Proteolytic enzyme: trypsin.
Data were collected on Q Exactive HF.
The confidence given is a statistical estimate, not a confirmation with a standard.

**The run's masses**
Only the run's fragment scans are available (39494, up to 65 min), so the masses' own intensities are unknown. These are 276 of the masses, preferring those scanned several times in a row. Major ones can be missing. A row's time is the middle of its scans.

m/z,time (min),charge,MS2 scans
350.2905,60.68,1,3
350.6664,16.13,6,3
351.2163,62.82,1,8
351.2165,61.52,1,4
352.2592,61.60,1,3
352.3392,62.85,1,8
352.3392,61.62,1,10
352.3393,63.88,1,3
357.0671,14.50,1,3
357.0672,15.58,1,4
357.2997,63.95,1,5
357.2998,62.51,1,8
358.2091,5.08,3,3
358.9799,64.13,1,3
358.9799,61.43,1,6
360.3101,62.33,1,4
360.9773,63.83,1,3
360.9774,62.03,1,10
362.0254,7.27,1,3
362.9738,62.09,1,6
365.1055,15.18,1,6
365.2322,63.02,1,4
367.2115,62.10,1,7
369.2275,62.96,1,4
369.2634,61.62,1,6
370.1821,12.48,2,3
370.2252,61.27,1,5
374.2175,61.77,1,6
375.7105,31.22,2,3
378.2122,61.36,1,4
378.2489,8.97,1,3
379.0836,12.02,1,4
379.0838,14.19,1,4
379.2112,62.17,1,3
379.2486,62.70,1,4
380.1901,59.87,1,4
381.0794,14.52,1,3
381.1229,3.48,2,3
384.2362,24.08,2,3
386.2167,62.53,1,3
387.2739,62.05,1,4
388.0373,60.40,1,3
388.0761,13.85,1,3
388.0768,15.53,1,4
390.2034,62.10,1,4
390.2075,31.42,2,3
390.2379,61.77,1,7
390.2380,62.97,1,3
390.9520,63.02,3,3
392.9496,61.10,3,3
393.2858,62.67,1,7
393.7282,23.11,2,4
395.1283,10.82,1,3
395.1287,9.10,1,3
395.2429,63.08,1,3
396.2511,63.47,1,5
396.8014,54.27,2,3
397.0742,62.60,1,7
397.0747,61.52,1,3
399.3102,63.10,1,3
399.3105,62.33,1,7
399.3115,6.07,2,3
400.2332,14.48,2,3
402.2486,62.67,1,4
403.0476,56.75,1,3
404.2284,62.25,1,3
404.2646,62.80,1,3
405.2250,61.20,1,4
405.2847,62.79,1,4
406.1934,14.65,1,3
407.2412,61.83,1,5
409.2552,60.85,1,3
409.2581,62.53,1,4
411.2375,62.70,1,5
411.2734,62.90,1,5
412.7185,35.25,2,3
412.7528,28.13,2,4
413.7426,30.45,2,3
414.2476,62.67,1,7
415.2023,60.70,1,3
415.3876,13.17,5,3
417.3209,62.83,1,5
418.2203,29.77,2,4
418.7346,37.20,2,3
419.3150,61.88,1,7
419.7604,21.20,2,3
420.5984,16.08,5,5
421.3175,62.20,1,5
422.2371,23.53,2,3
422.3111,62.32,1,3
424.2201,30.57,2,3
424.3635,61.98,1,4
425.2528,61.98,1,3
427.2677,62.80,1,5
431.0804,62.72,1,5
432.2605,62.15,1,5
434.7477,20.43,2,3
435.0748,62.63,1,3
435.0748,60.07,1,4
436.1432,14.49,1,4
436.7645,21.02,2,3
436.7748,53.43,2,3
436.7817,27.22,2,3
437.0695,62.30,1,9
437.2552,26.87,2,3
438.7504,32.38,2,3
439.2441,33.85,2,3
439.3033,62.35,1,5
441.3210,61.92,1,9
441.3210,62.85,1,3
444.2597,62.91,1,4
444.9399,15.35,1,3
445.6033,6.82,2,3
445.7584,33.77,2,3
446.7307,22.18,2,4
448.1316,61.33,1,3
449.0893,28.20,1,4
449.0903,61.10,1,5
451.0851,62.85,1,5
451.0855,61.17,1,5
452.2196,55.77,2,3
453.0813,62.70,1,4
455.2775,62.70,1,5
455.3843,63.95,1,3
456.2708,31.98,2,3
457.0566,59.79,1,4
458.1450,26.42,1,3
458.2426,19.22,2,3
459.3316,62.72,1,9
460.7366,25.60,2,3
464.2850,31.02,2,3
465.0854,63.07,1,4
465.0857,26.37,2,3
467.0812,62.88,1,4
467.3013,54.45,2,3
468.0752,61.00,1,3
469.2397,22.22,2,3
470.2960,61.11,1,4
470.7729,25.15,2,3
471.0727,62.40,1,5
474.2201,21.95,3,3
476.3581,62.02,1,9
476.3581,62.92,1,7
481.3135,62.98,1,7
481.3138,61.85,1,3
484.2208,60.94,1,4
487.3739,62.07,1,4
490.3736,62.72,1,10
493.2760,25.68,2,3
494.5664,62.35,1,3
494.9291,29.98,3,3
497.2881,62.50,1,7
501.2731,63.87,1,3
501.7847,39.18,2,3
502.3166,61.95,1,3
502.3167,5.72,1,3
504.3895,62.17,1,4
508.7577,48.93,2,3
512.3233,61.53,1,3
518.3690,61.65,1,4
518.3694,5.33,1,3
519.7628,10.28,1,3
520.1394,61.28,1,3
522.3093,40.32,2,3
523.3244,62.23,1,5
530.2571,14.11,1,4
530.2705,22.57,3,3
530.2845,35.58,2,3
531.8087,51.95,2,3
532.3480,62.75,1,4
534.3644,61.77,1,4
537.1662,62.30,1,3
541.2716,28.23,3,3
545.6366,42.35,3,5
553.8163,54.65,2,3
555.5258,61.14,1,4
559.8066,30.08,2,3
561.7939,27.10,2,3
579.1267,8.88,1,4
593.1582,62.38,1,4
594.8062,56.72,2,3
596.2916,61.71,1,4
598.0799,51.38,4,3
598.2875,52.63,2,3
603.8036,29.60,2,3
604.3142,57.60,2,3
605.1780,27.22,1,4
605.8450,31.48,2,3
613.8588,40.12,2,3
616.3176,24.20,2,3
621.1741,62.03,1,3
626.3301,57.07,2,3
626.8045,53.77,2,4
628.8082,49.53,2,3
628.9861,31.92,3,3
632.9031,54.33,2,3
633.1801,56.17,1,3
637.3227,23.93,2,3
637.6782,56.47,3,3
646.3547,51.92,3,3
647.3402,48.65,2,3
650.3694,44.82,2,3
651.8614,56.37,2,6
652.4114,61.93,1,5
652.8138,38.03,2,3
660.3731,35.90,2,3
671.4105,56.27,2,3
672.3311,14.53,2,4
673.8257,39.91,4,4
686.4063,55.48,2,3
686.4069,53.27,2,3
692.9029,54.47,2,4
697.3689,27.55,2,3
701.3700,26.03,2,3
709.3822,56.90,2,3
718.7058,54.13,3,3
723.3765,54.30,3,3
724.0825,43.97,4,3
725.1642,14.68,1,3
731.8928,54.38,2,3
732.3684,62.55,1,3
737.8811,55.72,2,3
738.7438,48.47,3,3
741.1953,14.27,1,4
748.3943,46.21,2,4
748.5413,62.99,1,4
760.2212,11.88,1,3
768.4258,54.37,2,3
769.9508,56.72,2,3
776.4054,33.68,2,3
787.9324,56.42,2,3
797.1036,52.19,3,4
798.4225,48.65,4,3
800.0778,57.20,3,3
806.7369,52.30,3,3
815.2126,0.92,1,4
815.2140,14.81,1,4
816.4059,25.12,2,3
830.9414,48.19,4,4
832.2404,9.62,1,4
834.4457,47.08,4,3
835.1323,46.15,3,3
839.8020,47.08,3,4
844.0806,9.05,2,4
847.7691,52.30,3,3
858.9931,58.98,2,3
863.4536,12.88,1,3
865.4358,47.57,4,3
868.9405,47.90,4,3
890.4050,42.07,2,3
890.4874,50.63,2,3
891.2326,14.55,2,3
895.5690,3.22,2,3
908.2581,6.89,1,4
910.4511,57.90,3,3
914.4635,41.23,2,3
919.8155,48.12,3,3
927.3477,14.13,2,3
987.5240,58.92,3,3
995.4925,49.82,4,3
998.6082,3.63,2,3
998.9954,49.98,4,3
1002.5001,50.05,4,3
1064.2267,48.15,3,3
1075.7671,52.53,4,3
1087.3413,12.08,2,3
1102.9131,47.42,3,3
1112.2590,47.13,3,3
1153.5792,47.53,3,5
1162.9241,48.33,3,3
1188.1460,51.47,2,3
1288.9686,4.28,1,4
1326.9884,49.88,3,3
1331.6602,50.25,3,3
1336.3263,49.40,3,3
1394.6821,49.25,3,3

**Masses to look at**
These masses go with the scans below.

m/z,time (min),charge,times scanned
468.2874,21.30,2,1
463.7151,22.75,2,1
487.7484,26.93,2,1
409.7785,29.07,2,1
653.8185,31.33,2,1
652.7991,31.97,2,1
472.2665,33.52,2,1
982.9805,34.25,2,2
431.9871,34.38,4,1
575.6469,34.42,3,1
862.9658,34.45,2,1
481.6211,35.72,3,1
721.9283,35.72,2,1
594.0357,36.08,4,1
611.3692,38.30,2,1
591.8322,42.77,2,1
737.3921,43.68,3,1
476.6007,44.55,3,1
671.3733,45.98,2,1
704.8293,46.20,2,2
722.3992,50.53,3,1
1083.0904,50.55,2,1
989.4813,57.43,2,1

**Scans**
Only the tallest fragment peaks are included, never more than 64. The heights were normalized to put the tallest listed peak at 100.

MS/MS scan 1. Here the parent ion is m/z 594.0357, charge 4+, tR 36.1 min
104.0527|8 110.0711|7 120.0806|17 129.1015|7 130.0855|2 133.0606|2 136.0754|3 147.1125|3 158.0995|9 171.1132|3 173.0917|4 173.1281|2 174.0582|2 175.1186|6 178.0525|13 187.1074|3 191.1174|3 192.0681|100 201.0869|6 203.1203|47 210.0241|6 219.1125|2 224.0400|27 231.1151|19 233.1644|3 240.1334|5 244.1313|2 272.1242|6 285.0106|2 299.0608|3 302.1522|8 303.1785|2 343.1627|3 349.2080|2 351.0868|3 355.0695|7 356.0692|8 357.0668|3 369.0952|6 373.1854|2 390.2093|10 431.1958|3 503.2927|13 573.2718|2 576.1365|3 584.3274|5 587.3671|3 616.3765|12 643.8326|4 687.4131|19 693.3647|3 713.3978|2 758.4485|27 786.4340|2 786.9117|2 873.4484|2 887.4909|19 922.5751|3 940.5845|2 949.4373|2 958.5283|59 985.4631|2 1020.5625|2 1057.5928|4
Rank 1: AEAESWYQTKYEELQITAGR, probability 90%
Peak identities: 136.0754 = imm Y, 173.0917 = a2, 175.1186 = y1, 201.0869 = b2, 244.1313 = a3, 272.1242 = b3, 303.1785 = y3, 758.4485 = y7, 887.4909 = y8, 985.4631 = b16^2
Likely co-fragmented peptide: MVAEAALLSQR [z=2] - 231.1151 = b2, 302.1522 = b3, 390.2093 = y3, 431.1958 = b4, 503.2927 = y4, 573.2718 = b6, 616.3765 = y5, 687.4131 = y6, 958.5283 = y9, 1057.5928 = y10

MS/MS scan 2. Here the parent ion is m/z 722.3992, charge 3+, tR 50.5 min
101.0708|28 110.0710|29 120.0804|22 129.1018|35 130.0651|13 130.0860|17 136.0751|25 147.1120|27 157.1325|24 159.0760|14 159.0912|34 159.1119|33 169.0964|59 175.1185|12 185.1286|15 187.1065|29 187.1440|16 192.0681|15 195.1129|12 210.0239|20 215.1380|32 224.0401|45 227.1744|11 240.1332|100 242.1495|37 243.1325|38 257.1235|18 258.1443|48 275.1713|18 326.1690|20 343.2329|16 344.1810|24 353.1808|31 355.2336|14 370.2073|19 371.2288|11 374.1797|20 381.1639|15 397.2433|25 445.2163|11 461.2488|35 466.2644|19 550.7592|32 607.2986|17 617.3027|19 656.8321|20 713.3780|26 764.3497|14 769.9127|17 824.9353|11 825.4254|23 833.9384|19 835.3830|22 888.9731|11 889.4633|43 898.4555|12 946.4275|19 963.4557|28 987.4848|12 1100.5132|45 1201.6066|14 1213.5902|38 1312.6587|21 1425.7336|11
Rank 1: VSALQQLLVIHQATSDWQK, probability 90%
Peak identities: 101.0708 = imm Q, 110.0710 = imm H, 129.1018 = y1-H2O, 130.0860 = y1-NH3, 147.1120 = y1, 157.1325 = internal AL-CO, 159.0760 = internal SA, 159.0912 = imm W, 159.1119 = a2, 169.0964 = b2-H2O, 185.1286 = internal AL, 187.1065 = b2, 227.1744 = internal LL, 240.1332 = b3-H2O, 242.1495 = internal LQ, 257.1235 = internal QQ, 258.1443 = b3, 275.1713 = y2, 343.2329 = a4, 355.2336 = internal QLL, 370.2073 = internal LQQ, 371.2288 = b4, 461.2488 = y3, 550.7592 = y9^2, 607.2986 = y10^2, 656.8321 = y11^2, 713.3780 = y12^2, 764.3497 = y6, 769.9127 = y13^2, 824.9353 = y14-H2O^2, 825.4254 = y14-NH3^2, 833.9384 = y14^2, 835.3830 = y7, 888.9731 = y15-H2O^2, 889.4633 = y15-NH3^2, 946.4275 = y8-NH3, 963.4557 = y8, 1100.5132 = y9, 1213.5902 = y10, 1312.6587 = y11, 1425.7336 = y12

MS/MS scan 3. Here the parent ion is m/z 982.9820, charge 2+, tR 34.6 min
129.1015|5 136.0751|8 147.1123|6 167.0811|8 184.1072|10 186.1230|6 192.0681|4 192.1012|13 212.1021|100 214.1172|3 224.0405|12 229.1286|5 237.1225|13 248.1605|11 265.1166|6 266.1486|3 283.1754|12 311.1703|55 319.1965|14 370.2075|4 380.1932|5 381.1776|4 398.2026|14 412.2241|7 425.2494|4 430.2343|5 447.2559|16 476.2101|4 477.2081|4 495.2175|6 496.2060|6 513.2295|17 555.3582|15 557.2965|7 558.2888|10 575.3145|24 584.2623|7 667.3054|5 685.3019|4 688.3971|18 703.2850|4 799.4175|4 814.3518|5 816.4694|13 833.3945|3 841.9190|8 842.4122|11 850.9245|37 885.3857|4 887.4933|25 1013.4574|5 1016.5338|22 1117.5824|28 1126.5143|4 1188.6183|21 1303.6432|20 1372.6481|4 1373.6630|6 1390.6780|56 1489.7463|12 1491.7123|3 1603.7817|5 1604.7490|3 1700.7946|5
Rank 1: YTPNVSDATEAQIQQATK, probability 99%
Peak identities: 129.1015 = y1-H2O, 136.0751 = imm Y, 147.1123 = y1, 184.1072 = internal PN-CO, 186.1230 = internal NV-CO, 212.1021 = internal PN, 214.1172 = internal NV, 237.1225 = a2, 248.1605 = y2, 265.1166 = b2, 311.1703 = internal PNV, 319.1965 = y3, 370.2075 = internal QIQ, 398.2026 = internal PNVS, 447.2559 = y4, 476.2101 = b4, 513.2295 = internal PNVSD, 558.2888 = y5-NH3, 575.3145 = y5, 584.2623 = internal PNVSDA, 688.3971 = y6, 841.9190 = y16-H2O^2, 842.4122 = y16-NH3^2, 850.9245 = y16^2, 887.4933 = y8, 1016.5338 = y9, 1117.5824 = y10, 1188.6183 = y11, 1303.6432 = y12, 1373.6630 = y13-NH3, 1390.6780 = y13, 1489.7463 = y14, 1603.7817 = y15

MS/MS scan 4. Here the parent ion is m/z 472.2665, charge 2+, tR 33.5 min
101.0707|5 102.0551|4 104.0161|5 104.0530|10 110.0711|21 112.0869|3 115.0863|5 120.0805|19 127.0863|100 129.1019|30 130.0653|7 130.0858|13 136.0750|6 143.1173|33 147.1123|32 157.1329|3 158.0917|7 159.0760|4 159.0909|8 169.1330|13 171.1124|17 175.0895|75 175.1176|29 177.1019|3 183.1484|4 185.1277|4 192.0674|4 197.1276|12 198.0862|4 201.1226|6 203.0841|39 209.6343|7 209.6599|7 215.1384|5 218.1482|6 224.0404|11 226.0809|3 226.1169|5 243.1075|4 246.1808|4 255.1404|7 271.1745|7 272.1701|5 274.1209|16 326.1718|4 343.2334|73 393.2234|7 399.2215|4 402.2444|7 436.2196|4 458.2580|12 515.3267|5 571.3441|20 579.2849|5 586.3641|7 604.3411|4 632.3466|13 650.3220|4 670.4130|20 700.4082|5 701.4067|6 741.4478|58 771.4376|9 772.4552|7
Rank 1: AMAVLDPVK, probability 99%
Peak identities: 104.0530 = imm M, 129.1019 = y1-H2O, 130.0858 = y1-NH3, 143.1173 = internal AV-CO, 147.1123 = y1, 169.1330 = internal PV-CO, 171.1124 = internal AV, 175.0895 = a2, 197.1276 = internal PV, 203.0841 = b2, 246.1808 = y2, 274.1209 = b3, 326.1718 = internal LDP, 343.2334 = y3, 399.2215 = internal AVLD, 458.2580 = y4, 571.3441 = y5, 670.4130 = y6, 741.4478 = y7

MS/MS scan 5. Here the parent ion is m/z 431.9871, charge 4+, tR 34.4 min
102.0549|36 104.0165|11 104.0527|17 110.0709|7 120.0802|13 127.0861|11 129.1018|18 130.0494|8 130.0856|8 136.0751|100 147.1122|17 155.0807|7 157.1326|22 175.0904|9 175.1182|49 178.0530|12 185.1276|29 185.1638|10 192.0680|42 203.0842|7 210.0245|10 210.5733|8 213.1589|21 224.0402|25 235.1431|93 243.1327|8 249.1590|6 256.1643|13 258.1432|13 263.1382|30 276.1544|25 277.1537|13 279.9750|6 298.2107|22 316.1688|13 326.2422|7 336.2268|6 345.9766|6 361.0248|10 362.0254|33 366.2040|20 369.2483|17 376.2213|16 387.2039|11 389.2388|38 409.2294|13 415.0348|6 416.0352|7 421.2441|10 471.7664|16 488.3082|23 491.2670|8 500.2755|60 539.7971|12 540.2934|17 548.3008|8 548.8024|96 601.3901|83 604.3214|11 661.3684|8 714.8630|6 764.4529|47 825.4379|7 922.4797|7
Rank 1: LAIAMEPGTYIRPHR, probability 99%
Peak identities: 102.0549 = imm E, 104.0527 = imm M, 110.0709 = imm H, 136.0751 = imm Y, 157.1326 = a2, 175.1182 = y1, 185.1276 = b2, 256.1643 = internal AIA, 298.2107 = b3, 316.1688 = internal IAM, 366.2040 = y9^3, 369.2483 = b4, 387.2039 = internal AIAM, 409.2294 = y3, 421.2441 = y6^2, 471.7664 = y7^2, 491.2670 = y8-H2O^2, 500.2755 = y8^2, 539.7971 = y9-H2O^2, 540.2934 = y9-NH3^2, 548.3008 = y4-NH3, 548.8024 = y9^2, 604.3214 = y10-H2O^2

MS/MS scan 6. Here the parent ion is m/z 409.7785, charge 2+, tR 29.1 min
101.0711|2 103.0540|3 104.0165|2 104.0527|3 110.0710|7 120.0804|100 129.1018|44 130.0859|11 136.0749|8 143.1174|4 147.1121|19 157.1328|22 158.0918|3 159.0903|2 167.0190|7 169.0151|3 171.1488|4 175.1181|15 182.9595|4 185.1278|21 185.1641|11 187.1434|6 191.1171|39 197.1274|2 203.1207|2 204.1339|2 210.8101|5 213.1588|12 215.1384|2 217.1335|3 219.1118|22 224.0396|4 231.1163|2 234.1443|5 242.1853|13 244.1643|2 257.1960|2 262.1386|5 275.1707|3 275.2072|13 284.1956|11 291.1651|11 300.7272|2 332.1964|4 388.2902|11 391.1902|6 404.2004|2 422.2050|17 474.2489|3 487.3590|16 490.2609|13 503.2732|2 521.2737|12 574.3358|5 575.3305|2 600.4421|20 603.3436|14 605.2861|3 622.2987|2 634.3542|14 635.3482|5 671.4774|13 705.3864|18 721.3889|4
Rank 1: FAIVLKK, probability 99%
Peak identities: 120.0804 = imm F, 129.1018 = y1-H2O, 130.0859 = y1-NH3, 147.1121 = y1, 185.1641 = internal IV-CO, 191.1171 = a2, 213.1588 = internal IV, 219.1118 = b2, 242.1853 = internal LK, 257.1960 = y2-H2O, 275.2072 = y2, 284.1956 = internal AIV, 300.7272 = y5^2, 332.1964 = b3, 388.2902 = y3, 487.3590 = y4, 600.4421 = y5, 671.4774 = y6
Likely co-fragmented peptide: IAIVMGSK [z=2] - 185.1278 = b2, 234.1443 = y2, 291.1651 = y3, 422.2050 = y4, 521.2737 = y5, 634.3542 = y6

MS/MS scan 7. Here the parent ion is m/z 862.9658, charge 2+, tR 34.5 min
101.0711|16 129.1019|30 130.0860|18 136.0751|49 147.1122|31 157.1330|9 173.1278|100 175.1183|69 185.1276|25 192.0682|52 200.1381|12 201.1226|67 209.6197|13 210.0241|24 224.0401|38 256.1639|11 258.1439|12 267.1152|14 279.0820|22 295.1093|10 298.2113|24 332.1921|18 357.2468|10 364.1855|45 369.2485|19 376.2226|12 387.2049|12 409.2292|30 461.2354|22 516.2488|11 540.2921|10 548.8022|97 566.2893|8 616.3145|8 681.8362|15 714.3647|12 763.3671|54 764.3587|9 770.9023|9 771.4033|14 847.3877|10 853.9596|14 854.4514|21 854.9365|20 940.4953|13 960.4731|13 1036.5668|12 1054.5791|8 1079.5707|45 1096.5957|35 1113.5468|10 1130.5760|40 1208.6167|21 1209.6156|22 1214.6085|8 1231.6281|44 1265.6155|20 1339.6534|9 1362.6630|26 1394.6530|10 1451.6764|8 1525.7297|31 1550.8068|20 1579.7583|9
Same neutral mass as scan 5, in a different charge state and at about the same time. Shared peaks include that scan's b2, b3, b4, y1, y3 and y9^2.
Rank 1: LAIAMEPGTYIRPHR, probability 90%
Peak identities: 136.0751 = imm Y, 157.1330 = a2, 175.1183 = y1, 185.1276 = b2, 256.1639 = internal AIA, 298.2113 = b3, 369.2485 = b4, 387.2049 = internal AIAM, 409.2292 = y3, 540.2921 = y9-NH3^2, 548.8022 = y9^2, 714.3647 = y12^2, 770.9023 = y13^2, 771.4033 = y13^2 13C, 853.9596 = p-H2O^2, 854.4514 = p-NH3^2, 1079.5707 = y9-NH3, 1096.5957 = y9, 1208.6167 = y10-NH3, 1209.6156 = y10-NH3 13C, 1339.6534 = y11-NH3, 1550.8068 = b14
Likely co-fragmented peptide: TVYMTGLIRDDEGQK [z=2] - 147.1122 = y1, 201.1226 = b2, 332.1921 = y3, 364.1855 = b3, 461.2354 = y4, 847.3877 = y7, 960.4731 = y8, 1130.5760 = y10, 1231.6281 = y11, 1265.6155 = b11, 1362.6630 = y12, 1394.6530 = b12, 1451.6764 = b13, 1525.7297 = y13

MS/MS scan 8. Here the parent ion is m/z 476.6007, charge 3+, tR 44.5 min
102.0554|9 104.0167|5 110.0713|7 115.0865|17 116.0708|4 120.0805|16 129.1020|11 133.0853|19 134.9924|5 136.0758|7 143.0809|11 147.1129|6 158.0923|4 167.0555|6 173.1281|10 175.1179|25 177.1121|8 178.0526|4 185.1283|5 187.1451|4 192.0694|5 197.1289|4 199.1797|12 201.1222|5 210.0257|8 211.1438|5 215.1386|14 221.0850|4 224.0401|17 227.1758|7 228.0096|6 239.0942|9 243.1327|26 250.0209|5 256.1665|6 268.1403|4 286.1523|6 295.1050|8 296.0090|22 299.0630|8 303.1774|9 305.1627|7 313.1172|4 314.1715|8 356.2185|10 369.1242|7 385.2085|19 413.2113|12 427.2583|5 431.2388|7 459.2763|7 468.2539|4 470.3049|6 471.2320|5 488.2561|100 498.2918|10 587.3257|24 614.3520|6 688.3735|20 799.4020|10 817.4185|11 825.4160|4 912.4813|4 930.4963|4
Rank 1: AAIELLETVGQQR, probability 99%
Peak identities: 102.0554 = imm E, 115.0865 = a2, 143.0809 = b2, 158.0923 = y1-NH3, 173.1281 = internal TV-CO, 175.1179 = y1, 185.1283 = internal AI, 199.1797 = internal LL-CO, 201.1222 = internal TV, 215.1386 = internal IE-CO, 227.1758 = internal LL, 243.1327 = internal IE, 256.1665 = b3, 286.1523 = y2-NH3, 303.1774 = y2, 314.1715 = internal AIE, 356.2185 = internal IEL, 385.2085 = b4, 413.2113 = internal VGQQ, 427.2583 = internal AIEL, 431.2388 = y3, 471.2320 = y4-NH3, 488.2561 = y4, 498.2918 = b5, 587.3257 = y5, 688.3735 = y6, 799.4020 = y7-H2O, 817.4185 = y7, 912.4813 = y8-H2O, 930.4963 = y8

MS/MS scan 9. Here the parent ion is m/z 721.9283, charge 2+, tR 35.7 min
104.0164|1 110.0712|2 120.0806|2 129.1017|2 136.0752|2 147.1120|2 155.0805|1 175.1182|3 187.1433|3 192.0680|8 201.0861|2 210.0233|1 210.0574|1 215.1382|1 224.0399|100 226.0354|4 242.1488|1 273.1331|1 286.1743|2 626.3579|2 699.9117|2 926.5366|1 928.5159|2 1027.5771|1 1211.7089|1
Rank 1: TIALVYRPGSPLR, probability 90%
Peak identities: 136.0752 = imm Y, 175.1182 = y1, 187.1433 = a2, 215.1382 = b2, 286.1743 = b3, 626.3579 = y6, 928.5159 = y8-NH3, 1027.5771 = y9-NH3, 1211.7089 = y11-NH3

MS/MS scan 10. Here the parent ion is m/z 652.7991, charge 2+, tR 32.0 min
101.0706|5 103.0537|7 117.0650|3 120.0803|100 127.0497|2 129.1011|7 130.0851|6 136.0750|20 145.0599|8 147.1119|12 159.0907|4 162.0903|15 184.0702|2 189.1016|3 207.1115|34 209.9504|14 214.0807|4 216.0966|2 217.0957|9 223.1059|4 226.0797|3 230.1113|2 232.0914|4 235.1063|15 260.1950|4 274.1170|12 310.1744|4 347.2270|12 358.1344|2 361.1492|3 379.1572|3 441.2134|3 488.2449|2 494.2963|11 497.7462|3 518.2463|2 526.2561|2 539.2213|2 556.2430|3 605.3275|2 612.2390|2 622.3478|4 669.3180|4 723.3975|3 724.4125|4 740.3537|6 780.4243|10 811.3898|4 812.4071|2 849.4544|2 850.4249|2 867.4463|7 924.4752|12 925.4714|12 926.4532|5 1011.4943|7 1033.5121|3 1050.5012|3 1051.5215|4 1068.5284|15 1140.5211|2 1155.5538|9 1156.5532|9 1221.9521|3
Rank 1: none found

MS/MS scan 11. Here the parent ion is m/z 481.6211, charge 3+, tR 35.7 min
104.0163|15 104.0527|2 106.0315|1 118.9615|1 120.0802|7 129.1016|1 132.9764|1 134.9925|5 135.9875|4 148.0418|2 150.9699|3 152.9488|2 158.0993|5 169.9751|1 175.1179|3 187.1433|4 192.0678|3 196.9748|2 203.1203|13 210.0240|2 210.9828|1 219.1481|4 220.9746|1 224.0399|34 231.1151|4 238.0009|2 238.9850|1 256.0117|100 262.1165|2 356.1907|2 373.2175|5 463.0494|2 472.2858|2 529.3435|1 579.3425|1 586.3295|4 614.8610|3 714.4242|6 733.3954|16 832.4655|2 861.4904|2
Rank 1: TIALVYRPGSPLR, probability 90%
Peak identities: 175.1179 = y1, 187.1433 = a2, 472.2858 = y4, 579.3425 = y10^2, 614.8610 = y11^2
Likely co-fragmented peptide: MVFNVPTR [z=2] - 231.1151 = b2, 373.2175 = y3, 586.3295 = y5, 733.3954 = y6, 832.4655 = y7

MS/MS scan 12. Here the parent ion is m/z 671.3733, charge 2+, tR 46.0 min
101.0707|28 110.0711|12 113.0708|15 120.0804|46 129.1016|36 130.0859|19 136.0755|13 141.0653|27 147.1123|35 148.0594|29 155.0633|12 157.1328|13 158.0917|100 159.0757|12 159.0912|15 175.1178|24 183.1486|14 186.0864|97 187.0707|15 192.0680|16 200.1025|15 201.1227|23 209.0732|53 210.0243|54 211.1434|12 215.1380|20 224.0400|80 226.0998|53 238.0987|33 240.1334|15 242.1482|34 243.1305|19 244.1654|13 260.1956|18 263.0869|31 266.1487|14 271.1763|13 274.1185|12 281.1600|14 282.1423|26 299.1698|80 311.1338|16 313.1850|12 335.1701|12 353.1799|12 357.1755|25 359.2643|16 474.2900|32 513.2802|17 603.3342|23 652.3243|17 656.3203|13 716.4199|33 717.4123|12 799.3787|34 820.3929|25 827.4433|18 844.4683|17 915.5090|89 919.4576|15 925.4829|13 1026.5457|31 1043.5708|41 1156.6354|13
Rank 1: NALQAQLEDVIK, probability 99%
Peak identities: 101.0707 = imm Q, 129.1016 = y1-H2O, 130.0859 = y1-NH3, 147.1123 = y1, 158.0917 = a2, 186.0864 = b2, 200.1025 = internal QA, 215.1380 = internal LE-CO, 242.1482 = internal LQ, 243.1305 = internal LE, 260.1956 = y2, 271.1763 = a3, 281.1600 = b3-H2O, 282.1423 = b3-NH3, 299.1698 = b3, 313.1850 = internal ALQ, 359.2643 = y3, 474.2900 = y4, 513.2802 = y9-H2O^2, 603.3342 = y5, 716.4199 = y6, 827.4433 = y7-NH3, 844.4683 = y7, 915.5090 = y8, 1026.5457 = y9-NH3, 1043.5708 = y9

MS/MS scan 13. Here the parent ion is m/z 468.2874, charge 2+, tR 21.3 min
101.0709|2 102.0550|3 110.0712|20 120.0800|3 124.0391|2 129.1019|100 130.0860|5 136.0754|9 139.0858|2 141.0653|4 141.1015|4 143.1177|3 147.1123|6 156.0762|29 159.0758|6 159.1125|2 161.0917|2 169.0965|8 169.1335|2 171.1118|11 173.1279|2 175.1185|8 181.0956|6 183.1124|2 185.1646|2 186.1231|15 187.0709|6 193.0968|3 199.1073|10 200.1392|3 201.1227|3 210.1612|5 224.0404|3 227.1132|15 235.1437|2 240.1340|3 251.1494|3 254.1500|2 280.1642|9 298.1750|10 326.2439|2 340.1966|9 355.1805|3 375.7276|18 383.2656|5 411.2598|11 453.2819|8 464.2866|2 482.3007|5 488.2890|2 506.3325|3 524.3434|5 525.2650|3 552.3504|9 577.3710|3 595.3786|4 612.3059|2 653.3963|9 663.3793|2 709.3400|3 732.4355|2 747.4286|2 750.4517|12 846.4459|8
Rank 1: GKPTVILAH, probability 99%
Peak identities: 110.0712 = imm H, 156.0762 = y1, 169.0965 = b2-NH3, 186.1231 = b2, 227.1132 = y2, 280.1642 = internal PTV-H2O, 298.1750 = internal PTV, 326.2439 = internal VIL, 340.1966 = y3, 375.7276 = y7^2, 411.2598 = internal PTVI, 453.2819 = y4, 524.3434 = internal PTVIL, 552.3504 = y5, 595.3786 = internal PTVILA, 653.3963 = y6, 732.4355 = y7-H2O, 750.4517 = y7

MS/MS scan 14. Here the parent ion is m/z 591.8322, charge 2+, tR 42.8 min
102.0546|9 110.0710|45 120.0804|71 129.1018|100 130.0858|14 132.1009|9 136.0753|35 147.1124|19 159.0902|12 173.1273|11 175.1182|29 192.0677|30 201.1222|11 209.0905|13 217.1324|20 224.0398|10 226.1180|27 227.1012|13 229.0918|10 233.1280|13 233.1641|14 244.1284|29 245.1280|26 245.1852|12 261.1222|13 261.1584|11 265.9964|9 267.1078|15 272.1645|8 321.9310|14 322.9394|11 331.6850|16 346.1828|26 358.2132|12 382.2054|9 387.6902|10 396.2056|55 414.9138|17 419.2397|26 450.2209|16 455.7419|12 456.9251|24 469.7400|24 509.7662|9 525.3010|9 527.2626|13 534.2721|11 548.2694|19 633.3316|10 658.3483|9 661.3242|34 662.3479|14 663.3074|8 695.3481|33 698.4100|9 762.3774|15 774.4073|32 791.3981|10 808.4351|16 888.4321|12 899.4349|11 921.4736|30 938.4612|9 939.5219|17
Rank 1: KDPALHEFLL, probability 98%
Peak identities: 102.0546 = imm E, 110.0710 = imm H, 120.0804 = imm F, 132.1009 = y1, 226.1180 = b2-H2O, 227.1012 = b2-NH3, 244.1284 = b2, 245.1852 = y2, 331.6850 = b6^2, 387.6902 = b7-NH3^2, 396.2056 = b7^2, 419.2397 = internal PALH, 469.7400 = b8^2, 525.3010 = b5, 527.2626 = internal LHEF, 658.3483 = y5, 695.3481 = internal PALHEF, 791.3981 = b7, 938.4612 = b8, 939.5219 = y8

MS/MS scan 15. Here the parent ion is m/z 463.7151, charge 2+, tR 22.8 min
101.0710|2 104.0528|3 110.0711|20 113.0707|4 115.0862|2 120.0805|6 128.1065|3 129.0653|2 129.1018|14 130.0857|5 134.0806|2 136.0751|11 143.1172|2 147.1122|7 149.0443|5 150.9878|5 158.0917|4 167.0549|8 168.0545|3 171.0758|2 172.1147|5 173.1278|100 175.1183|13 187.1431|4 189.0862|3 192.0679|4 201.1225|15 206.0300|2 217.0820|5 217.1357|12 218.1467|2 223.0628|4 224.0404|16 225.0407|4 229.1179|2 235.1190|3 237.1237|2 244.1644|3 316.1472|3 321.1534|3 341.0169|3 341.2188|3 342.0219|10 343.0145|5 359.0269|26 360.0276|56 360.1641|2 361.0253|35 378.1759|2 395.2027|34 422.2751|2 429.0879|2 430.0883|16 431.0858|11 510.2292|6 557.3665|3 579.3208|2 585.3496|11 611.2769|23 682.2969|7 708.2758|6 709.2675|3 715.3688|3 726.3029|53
Rank 1: SLDTDGYR, probability 99%
Peak identities: 136.0751 = imm Y, 158.0917 = y1-NH3, 173.1278 = a2, 175.1183 = y1, 189.0862 = internal DT-CO, 201.1225 = b2, 217.0820 = internal DT, 229.1179 = internal LD, 316.1472 = b3, 321.1534 = y2-NH3, 378.1759 = y3-NH3, 395.2027 = y3, 510.2292 = y4, 611.2769 = y5, 726.3029 = y6

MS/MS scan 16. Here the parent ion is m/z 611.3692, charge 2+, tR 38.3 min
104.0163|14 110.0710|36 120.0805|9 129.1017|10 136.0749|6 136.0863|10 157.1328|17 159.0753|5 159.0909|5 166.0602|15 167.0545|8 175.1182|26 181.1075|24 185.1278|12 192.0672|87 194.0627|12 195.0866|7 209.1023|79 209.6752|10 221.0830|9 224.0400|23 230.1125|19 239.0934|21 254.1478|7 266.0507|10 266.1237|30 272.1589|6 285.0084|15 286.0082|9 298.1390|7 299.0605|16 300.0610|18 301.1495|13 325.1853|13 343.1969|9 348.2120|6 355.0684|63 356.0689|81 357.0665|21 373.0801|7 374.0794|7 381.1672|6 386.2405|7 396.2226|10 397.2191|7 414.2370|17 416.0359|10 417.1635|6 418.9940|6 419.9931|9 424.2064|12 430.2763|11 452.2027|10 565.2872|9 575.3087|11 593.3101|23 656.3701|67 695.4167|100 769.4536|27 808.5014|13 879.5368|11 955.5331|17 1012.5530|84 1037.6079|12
Rank 1: AISAALPLAPAAR, probability 99%
Peak identities: 157.1328 = a2, 175.1182 = y1, 185.1278 = b2, 230.1125 = internal SAA, 254.1478 = b3-H2O, 272.1589 = b3, 325.1853 = b4-H2O, 343.1969 = b4, 348.2120 = y7^2, 386.2405 = a5, 396.2226 = b5-H2O, 397.2191 = y4-NH3, 414.2370 = b5, 695.4167 = y7, 879.5368 = y9, 1037.6079 = y11
Likely co-fragmented peptide: AHGWLPEALAR [z=2] - 209.1023 = b2, 266.1237 = b3, 430.2763 = y4, 452.2027 = b4, 565.2872 = b5, 656.3701 = y6, 769.4536 = y7, 955.5331 = y8, 1012.5530 = y9

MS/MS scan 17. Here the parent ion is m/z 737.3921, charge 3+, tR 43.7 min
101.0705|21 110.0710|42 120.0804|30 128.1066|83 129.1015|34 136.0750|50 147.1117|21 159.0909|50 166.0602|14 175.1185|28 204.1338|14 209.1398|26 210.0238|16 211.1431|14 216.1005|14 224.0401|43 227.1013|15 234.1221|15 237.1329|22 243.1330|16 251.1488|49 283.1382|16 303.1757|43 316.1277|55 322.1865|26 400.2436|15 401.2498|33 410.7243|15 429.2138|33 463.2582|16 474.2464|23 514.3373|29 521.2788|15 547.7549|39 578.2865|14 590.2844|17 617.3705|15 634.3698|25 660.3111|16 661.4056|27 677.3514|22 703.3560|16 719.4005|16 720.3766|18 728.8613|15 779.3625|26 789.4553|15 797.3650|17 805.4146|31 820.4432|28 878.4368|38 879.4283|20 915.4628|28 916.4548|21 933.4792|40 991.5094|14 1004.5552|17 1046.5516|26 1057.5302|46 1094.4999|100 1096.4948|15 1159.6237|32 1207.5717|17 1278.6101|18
Rank 1: HVPIIGISAYTPEQLTADQR at M+1, probability 70%; other, probability 30%
Peak identities: 101.0705 = imm Q, 110.0710 = imm H, 136.0750 = imm Y, 175.1185 = y1, 209.1398 = a2, 237.1329 = b2, 303.1757 = y2, 400.2436 = b8-H2O^2, 590.2844 = y5, 617.3705 = b6, 703.3560 = y6, 1057.5302 = y9

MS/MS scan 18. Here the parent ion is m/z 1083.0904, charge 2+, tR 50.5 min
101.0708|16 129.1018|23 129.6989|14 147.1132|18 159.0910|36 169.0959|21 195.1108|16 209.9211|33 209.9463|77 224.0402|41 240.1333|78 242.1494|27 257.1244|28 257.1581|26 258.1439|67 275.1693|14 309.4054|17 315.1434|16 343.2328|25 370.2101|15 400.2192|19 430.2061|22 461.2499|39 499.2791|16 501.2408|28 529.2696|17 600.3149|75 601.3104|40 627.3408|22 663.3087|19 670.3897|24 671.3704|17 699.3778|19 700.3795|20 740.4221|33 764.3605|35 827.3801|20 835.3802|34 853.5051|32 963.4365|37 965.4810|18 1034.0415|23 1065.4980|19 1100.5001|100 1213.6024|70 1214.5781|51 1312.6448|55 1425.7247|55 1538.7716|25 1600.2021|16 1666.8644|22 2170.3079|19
Same neutral mass as scan 2, in a different charge state and at about the same time. The peaks in common include scan 2's y3, y6, y7, y8, y9, y10, y11 and y12.
Rank 1: VSALQQLLVIHQATSDWQK, probability 99%
Peak identities: 101.0708 = imm Q, 129.1018 = y1-H2O, 147.1132 = y1, 159.0910 = imm W, 169.0959 = b2-H2O, 240.1333 = b3-H2O, 242.1494 = internal LQ, 257.1581 = y2-H2O, 258.1439 = b3, 275.1693 = y2, 315.1434 = internal WQ, 461.2499 = y3, 499.2791 = b5, 627.3408 = b6, 663.3087 = y5, 740.4221 = b7, 764.3605 = y6, 835.3802 = y7, 853.5051 = b8, 963.4365 = y8, 1100.5001 = y9, 1213.6024 = y10, 1312.6448 = y11, 1425.7247 = y12, 1666.8644 = y14

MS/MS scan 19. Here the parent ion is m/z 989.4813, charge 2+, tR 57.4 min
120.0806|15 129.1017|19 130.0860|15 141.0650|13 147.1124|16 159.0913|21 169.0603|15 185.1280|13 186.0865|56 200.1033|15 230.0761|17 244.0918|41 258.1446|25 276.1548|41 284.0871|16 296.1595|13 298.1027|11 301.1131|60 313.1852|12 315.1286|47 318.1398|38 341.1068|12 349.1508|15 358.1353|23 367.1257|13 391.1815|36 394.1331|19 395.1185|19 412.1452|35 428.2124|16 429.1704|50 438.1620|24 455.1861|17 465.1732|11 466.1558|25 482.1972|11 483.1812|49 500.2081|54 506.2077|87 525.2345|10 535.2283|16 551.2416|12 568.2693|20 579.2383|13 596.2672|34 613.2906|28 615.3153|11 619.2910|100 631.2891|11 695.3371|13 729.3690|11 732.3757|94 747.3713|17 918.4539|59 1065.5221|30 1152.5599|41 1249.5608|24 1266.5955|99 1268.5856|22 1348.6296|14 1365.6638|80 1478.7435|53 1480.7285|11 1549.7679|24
Rank 1: ANDQALVNSFWLLDDEK, probability 99%
Peak identities: 120.0806 = imm F, 129.1017 = y1-H2O, 130.0860 = y1-NH3, 147.1124 = y1, 159.0913 = imm W, 169.0603 = b2-NH3, 185.1280 = internal AL, 186.0865 = b2, 200.1033 = internal QA, 230.0761 = internal ND, 244.0918 = internal DQ, 258.1446 = y2-H2O, 276.1548 = y2, 284.0871 = b3-NH3, 301.1131 = b3, 313.1852 = internal QAL, 315.1286 = internal DQA, 349.1508 = internal NSF, 358.1353 = internal NDQ, 391.1815 = y3, 412.1452 = b4-NH3, 428.2124 = internal DQAL, 429.1704 = b4, 482.1972 = b5-H2O, 483.1812 = b5-NH3, 500.2081 = b5, 506.2077 = y4, 535.2283 = internal NSFW, 568.2693 = y9-NH3^2, 596.2672 = b6-NH3, 613.2906 = b6, 619.2910 = y5, 695.3371 = b7-NH3, 732.3757 = y6, 918.4539 = y7, 1065.5221 = y8, 1152.5599 = y9, 1249.5608 = y10-NH3, 1266.5955 = y10, 1348.6296 = y11-NH3, 1365.6638 = y11, 1478.7435 = y12

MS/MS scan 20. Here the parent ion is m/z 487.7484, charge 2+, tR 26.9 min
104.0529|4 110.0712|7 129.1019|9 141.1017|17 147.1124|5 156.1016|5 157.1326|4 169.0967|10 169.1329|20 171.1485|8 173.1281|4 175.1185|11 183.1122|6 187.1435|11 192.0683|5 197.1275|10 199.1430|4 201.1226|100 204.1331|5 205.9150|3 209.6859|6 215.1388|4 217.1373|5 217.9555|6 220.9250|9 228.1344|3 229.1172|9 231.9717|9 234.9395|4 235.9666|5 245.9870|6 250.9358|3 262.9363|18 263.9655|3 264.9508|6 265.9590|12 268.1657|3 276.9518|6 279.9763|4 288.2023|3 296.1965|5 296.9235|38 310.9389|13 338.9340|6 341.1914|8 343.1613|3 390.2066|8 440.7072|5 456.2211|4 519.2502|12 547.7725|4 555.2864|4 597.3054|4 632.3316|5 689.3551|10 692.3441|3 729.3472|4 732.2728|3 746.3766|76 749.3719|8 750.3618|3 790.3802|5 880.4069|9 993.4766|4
Rank 1: DIGGLETNR, probability 99%
Peak identities: 175.1185 = y1, 201.1226 = a2, 228.1344 = internal IGG, 229.1172 = b2, 343.1613 = b4, 390.2066 = y3, 519.2502 = y4, 632.3316 = y5, 689.3551 = y6, 729.3472 = y7-NH3, 746.3766 = y7
Likely co-fragmented peptide: APVVTIMGHVDHGK [z=3] - 147.1124 = y1, 169.0967 = b2, 204.1331 = y2, 268.1657 = b3, 341.1914 = y3, 456.2211 = y4, 555.2864 = y5, 692.3441 = y6, 880.4069 = y8

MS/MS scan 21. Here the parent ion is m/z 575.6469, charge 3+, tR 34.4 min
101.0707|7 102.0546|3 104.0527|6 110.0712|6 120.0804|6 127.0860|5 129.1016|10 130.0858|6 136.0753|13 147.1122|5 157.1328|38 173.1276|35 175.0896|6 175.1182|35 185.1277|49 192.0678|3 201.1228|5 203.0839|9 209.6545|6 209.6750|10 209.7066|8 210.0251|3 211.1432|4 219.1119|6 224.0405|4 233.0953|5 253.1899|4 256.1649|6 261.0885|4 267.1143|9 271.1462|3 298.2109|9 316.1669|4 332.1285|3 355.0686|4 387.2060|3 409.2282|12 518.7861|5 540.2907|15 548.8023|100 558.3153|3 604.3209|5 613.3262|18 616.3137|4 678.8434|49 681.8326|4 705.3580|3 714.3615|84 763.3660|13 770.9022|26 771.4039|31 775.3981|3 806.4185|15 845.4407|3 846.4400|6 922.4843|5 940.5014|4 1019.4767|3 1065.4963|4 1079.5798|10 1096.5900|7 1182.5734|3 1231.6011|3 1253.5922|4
Same neutral mass as scan 5, at another charge and at about the same time. The peaks in common include scan 5's b2, b3, y1, y3 and y9^2.
Rank 1: LAIAMEPGTYIRPHR, probability 99%
Peak identities: 102.0546 = imm E, 104.0527 = imm M, 110.0712 = imm H, 136.0753 = imm Y, 157.1328 = a2, 175.0896 = internal AM-CO, 175.1182 = y1, 185.1277 = b2, 203.0839 = internal AM, 233.0953 = internal ME-CO, 256.1649 = internal AIA, 261.0885 = internal ME, 298.2109 = b3, 316.1669 = internal IAM, 332.1285 = internal AME, 387.2060 = internal AIAM, 409.2282 = y3, 540.2907 = y9-NH3^2, 548.8023 = y9^2, 604.3209 = y10-H2O^2, 613.3262 = y10^2, 678.8434 = y11^2, 705.3580 = y12-H2O^2, 714.3615 = y12^2, 770.9022 = y13^2, 771.4039 = y13^2 13C, 806.4185 = y14^2, 1079.5798 = y9-NH3, 1096.5900 = y9

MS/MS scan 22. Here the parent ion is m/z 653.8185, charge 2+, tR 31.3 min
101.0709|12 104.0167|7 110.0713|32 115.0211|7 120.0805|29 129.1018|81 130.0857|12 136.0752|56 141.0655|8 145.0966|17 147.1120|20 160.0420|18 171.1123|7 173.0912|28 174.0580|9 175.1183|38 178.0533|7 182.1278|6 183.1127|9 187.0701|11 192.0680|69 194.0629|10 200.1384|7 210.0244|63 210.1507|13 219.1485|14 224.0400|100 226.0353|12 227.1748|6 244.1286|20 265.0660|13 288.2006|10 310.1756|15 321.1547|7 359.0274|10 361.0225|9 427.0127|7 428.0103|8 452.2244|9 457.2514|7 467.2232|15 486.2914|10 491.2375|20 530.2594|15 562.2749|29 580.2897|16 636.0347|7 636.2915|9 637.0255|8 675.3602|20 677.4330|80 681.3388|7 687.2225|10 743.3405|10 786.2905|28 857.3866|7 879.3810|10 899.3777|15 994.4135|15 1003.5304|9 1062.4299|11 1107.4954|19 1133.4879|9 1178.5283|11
Rank 1: KAIDFSDGYYK, probability 99%
Peak identities: 120.0805 = imm F, 129.1018 = y1-H2O, 130.0857 = y1-NH3, 136.0752 = imm Y, 147.1120 = y1, 182.1278 = b2-H2O, 183.1127 = b2-NH3, 200.1384 = b2, 310.1756 = y2, 530.2594 = y4, 879.3810 = y7, 994.4135 = y8, 1107.4954 = y9, 1178.5283 = y10

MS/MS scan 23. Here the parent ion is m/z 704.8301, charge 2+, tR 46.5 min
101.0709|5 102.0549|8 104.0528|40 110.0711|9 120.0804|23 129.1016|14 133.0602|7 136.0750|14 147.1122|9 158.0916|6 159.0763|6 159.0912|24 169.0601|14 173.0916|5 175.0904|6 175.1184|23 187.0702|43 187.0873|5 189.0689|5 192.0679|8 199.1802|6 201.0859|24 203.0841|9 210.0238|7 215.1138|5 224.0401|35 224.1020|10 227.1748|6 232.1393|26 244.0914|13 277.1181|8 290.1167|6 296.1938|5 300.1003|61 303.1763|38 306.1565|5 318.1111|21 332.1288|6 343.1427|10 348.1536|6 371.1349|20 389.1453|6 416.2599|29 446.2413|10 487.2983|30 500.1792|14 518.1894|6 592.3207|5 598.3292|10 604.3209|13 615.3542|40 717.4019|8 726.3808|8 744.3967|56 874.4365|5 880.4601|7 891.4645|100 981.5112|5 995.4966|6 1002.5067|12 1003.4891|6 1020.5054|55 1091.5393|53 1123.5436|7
Rank 1: EGMAEFEQALAGR, probability 99%
Peak identities: 101.0709 = imm Q, 102.0549 = a1, 104.0528 = imm M, 120.0804 = imm F, 158.0916 = y1-NH3, 159.0763 = a2, 169.0601 = b2-H2O, 173.0916 = internal AE-CO, 175.0904 = internal MA-CO, 175.1184 = y1, 187.0702 = b2, 189.0689 = internal GM, 201.0859 = internal AE, 203.0841 = internal MA, 215.1138 = y2-NH3, 232.1393 = y2, 277.1181 = internal EF, 290.1167 = a3, 300.1003 = b3-H2O, 303.1763 = y3, 318.1111 = b3, 332.1288 = internal MAE, 348.1536 = internal AEF, 371.1349 = b4-H2O, 389.1453 = b4, 416.2599 = y4, 487.2983 = y5, 500.1792 = b5-H2O, 518.1894 = b5, 598.3292 = y6-NH3, 615.3542 = y6, 726.3808 = y7-H2O, 744.3967 = y7, 874.4365 = y8-NH3, 891.4645 = y8, 1003.4891 = y9-NH3, 1020.5054 = y9, 1091.5393 = y10

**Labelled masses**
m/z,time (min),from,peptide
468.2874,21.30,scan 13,GKPTVILAH
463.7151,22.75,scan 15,SLDTDGYR
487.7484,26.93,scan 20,DIGGLETNR
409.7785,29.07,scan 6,FAIVLKK
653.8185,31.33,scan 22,KAIDFSDGYYK
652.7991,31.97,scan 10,unassigned
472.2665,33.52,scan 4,AMAVLDPVK
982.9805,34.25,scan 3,YTPNVSDATEAQIQQATK
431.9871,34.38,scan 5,LAIAMEPGTYIRPHR
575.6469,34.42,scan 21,LAIAMEPGTYIRPHR
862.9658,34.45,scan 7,LAIAMEPGTYIRPHR
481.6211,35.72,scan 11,TIALVYRPGSPLR
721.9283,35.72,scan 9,TIALVYRPGSPLR
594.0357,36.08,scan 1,AEAESWYQTKYEELQITAGR
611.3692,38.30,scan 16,AISAALPLAPAAR
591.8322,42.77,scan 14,KDPALHEFLL
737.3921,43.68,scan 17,HVPIIGISAYTPEQLTADQR at M+1 (uncertain)
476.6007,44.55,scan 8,AAIELLETVGQQR
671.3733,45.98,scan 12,NALQAQLEDVIK
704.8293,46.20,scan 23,EGMAEFEQALAGR
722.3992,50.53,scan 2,VSALQQLLVIHQATSDWQK
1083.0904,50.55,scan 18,VSALQQLLVIHQATSDWQK
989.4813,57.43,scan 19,ANDQALVNSFWLLDDEK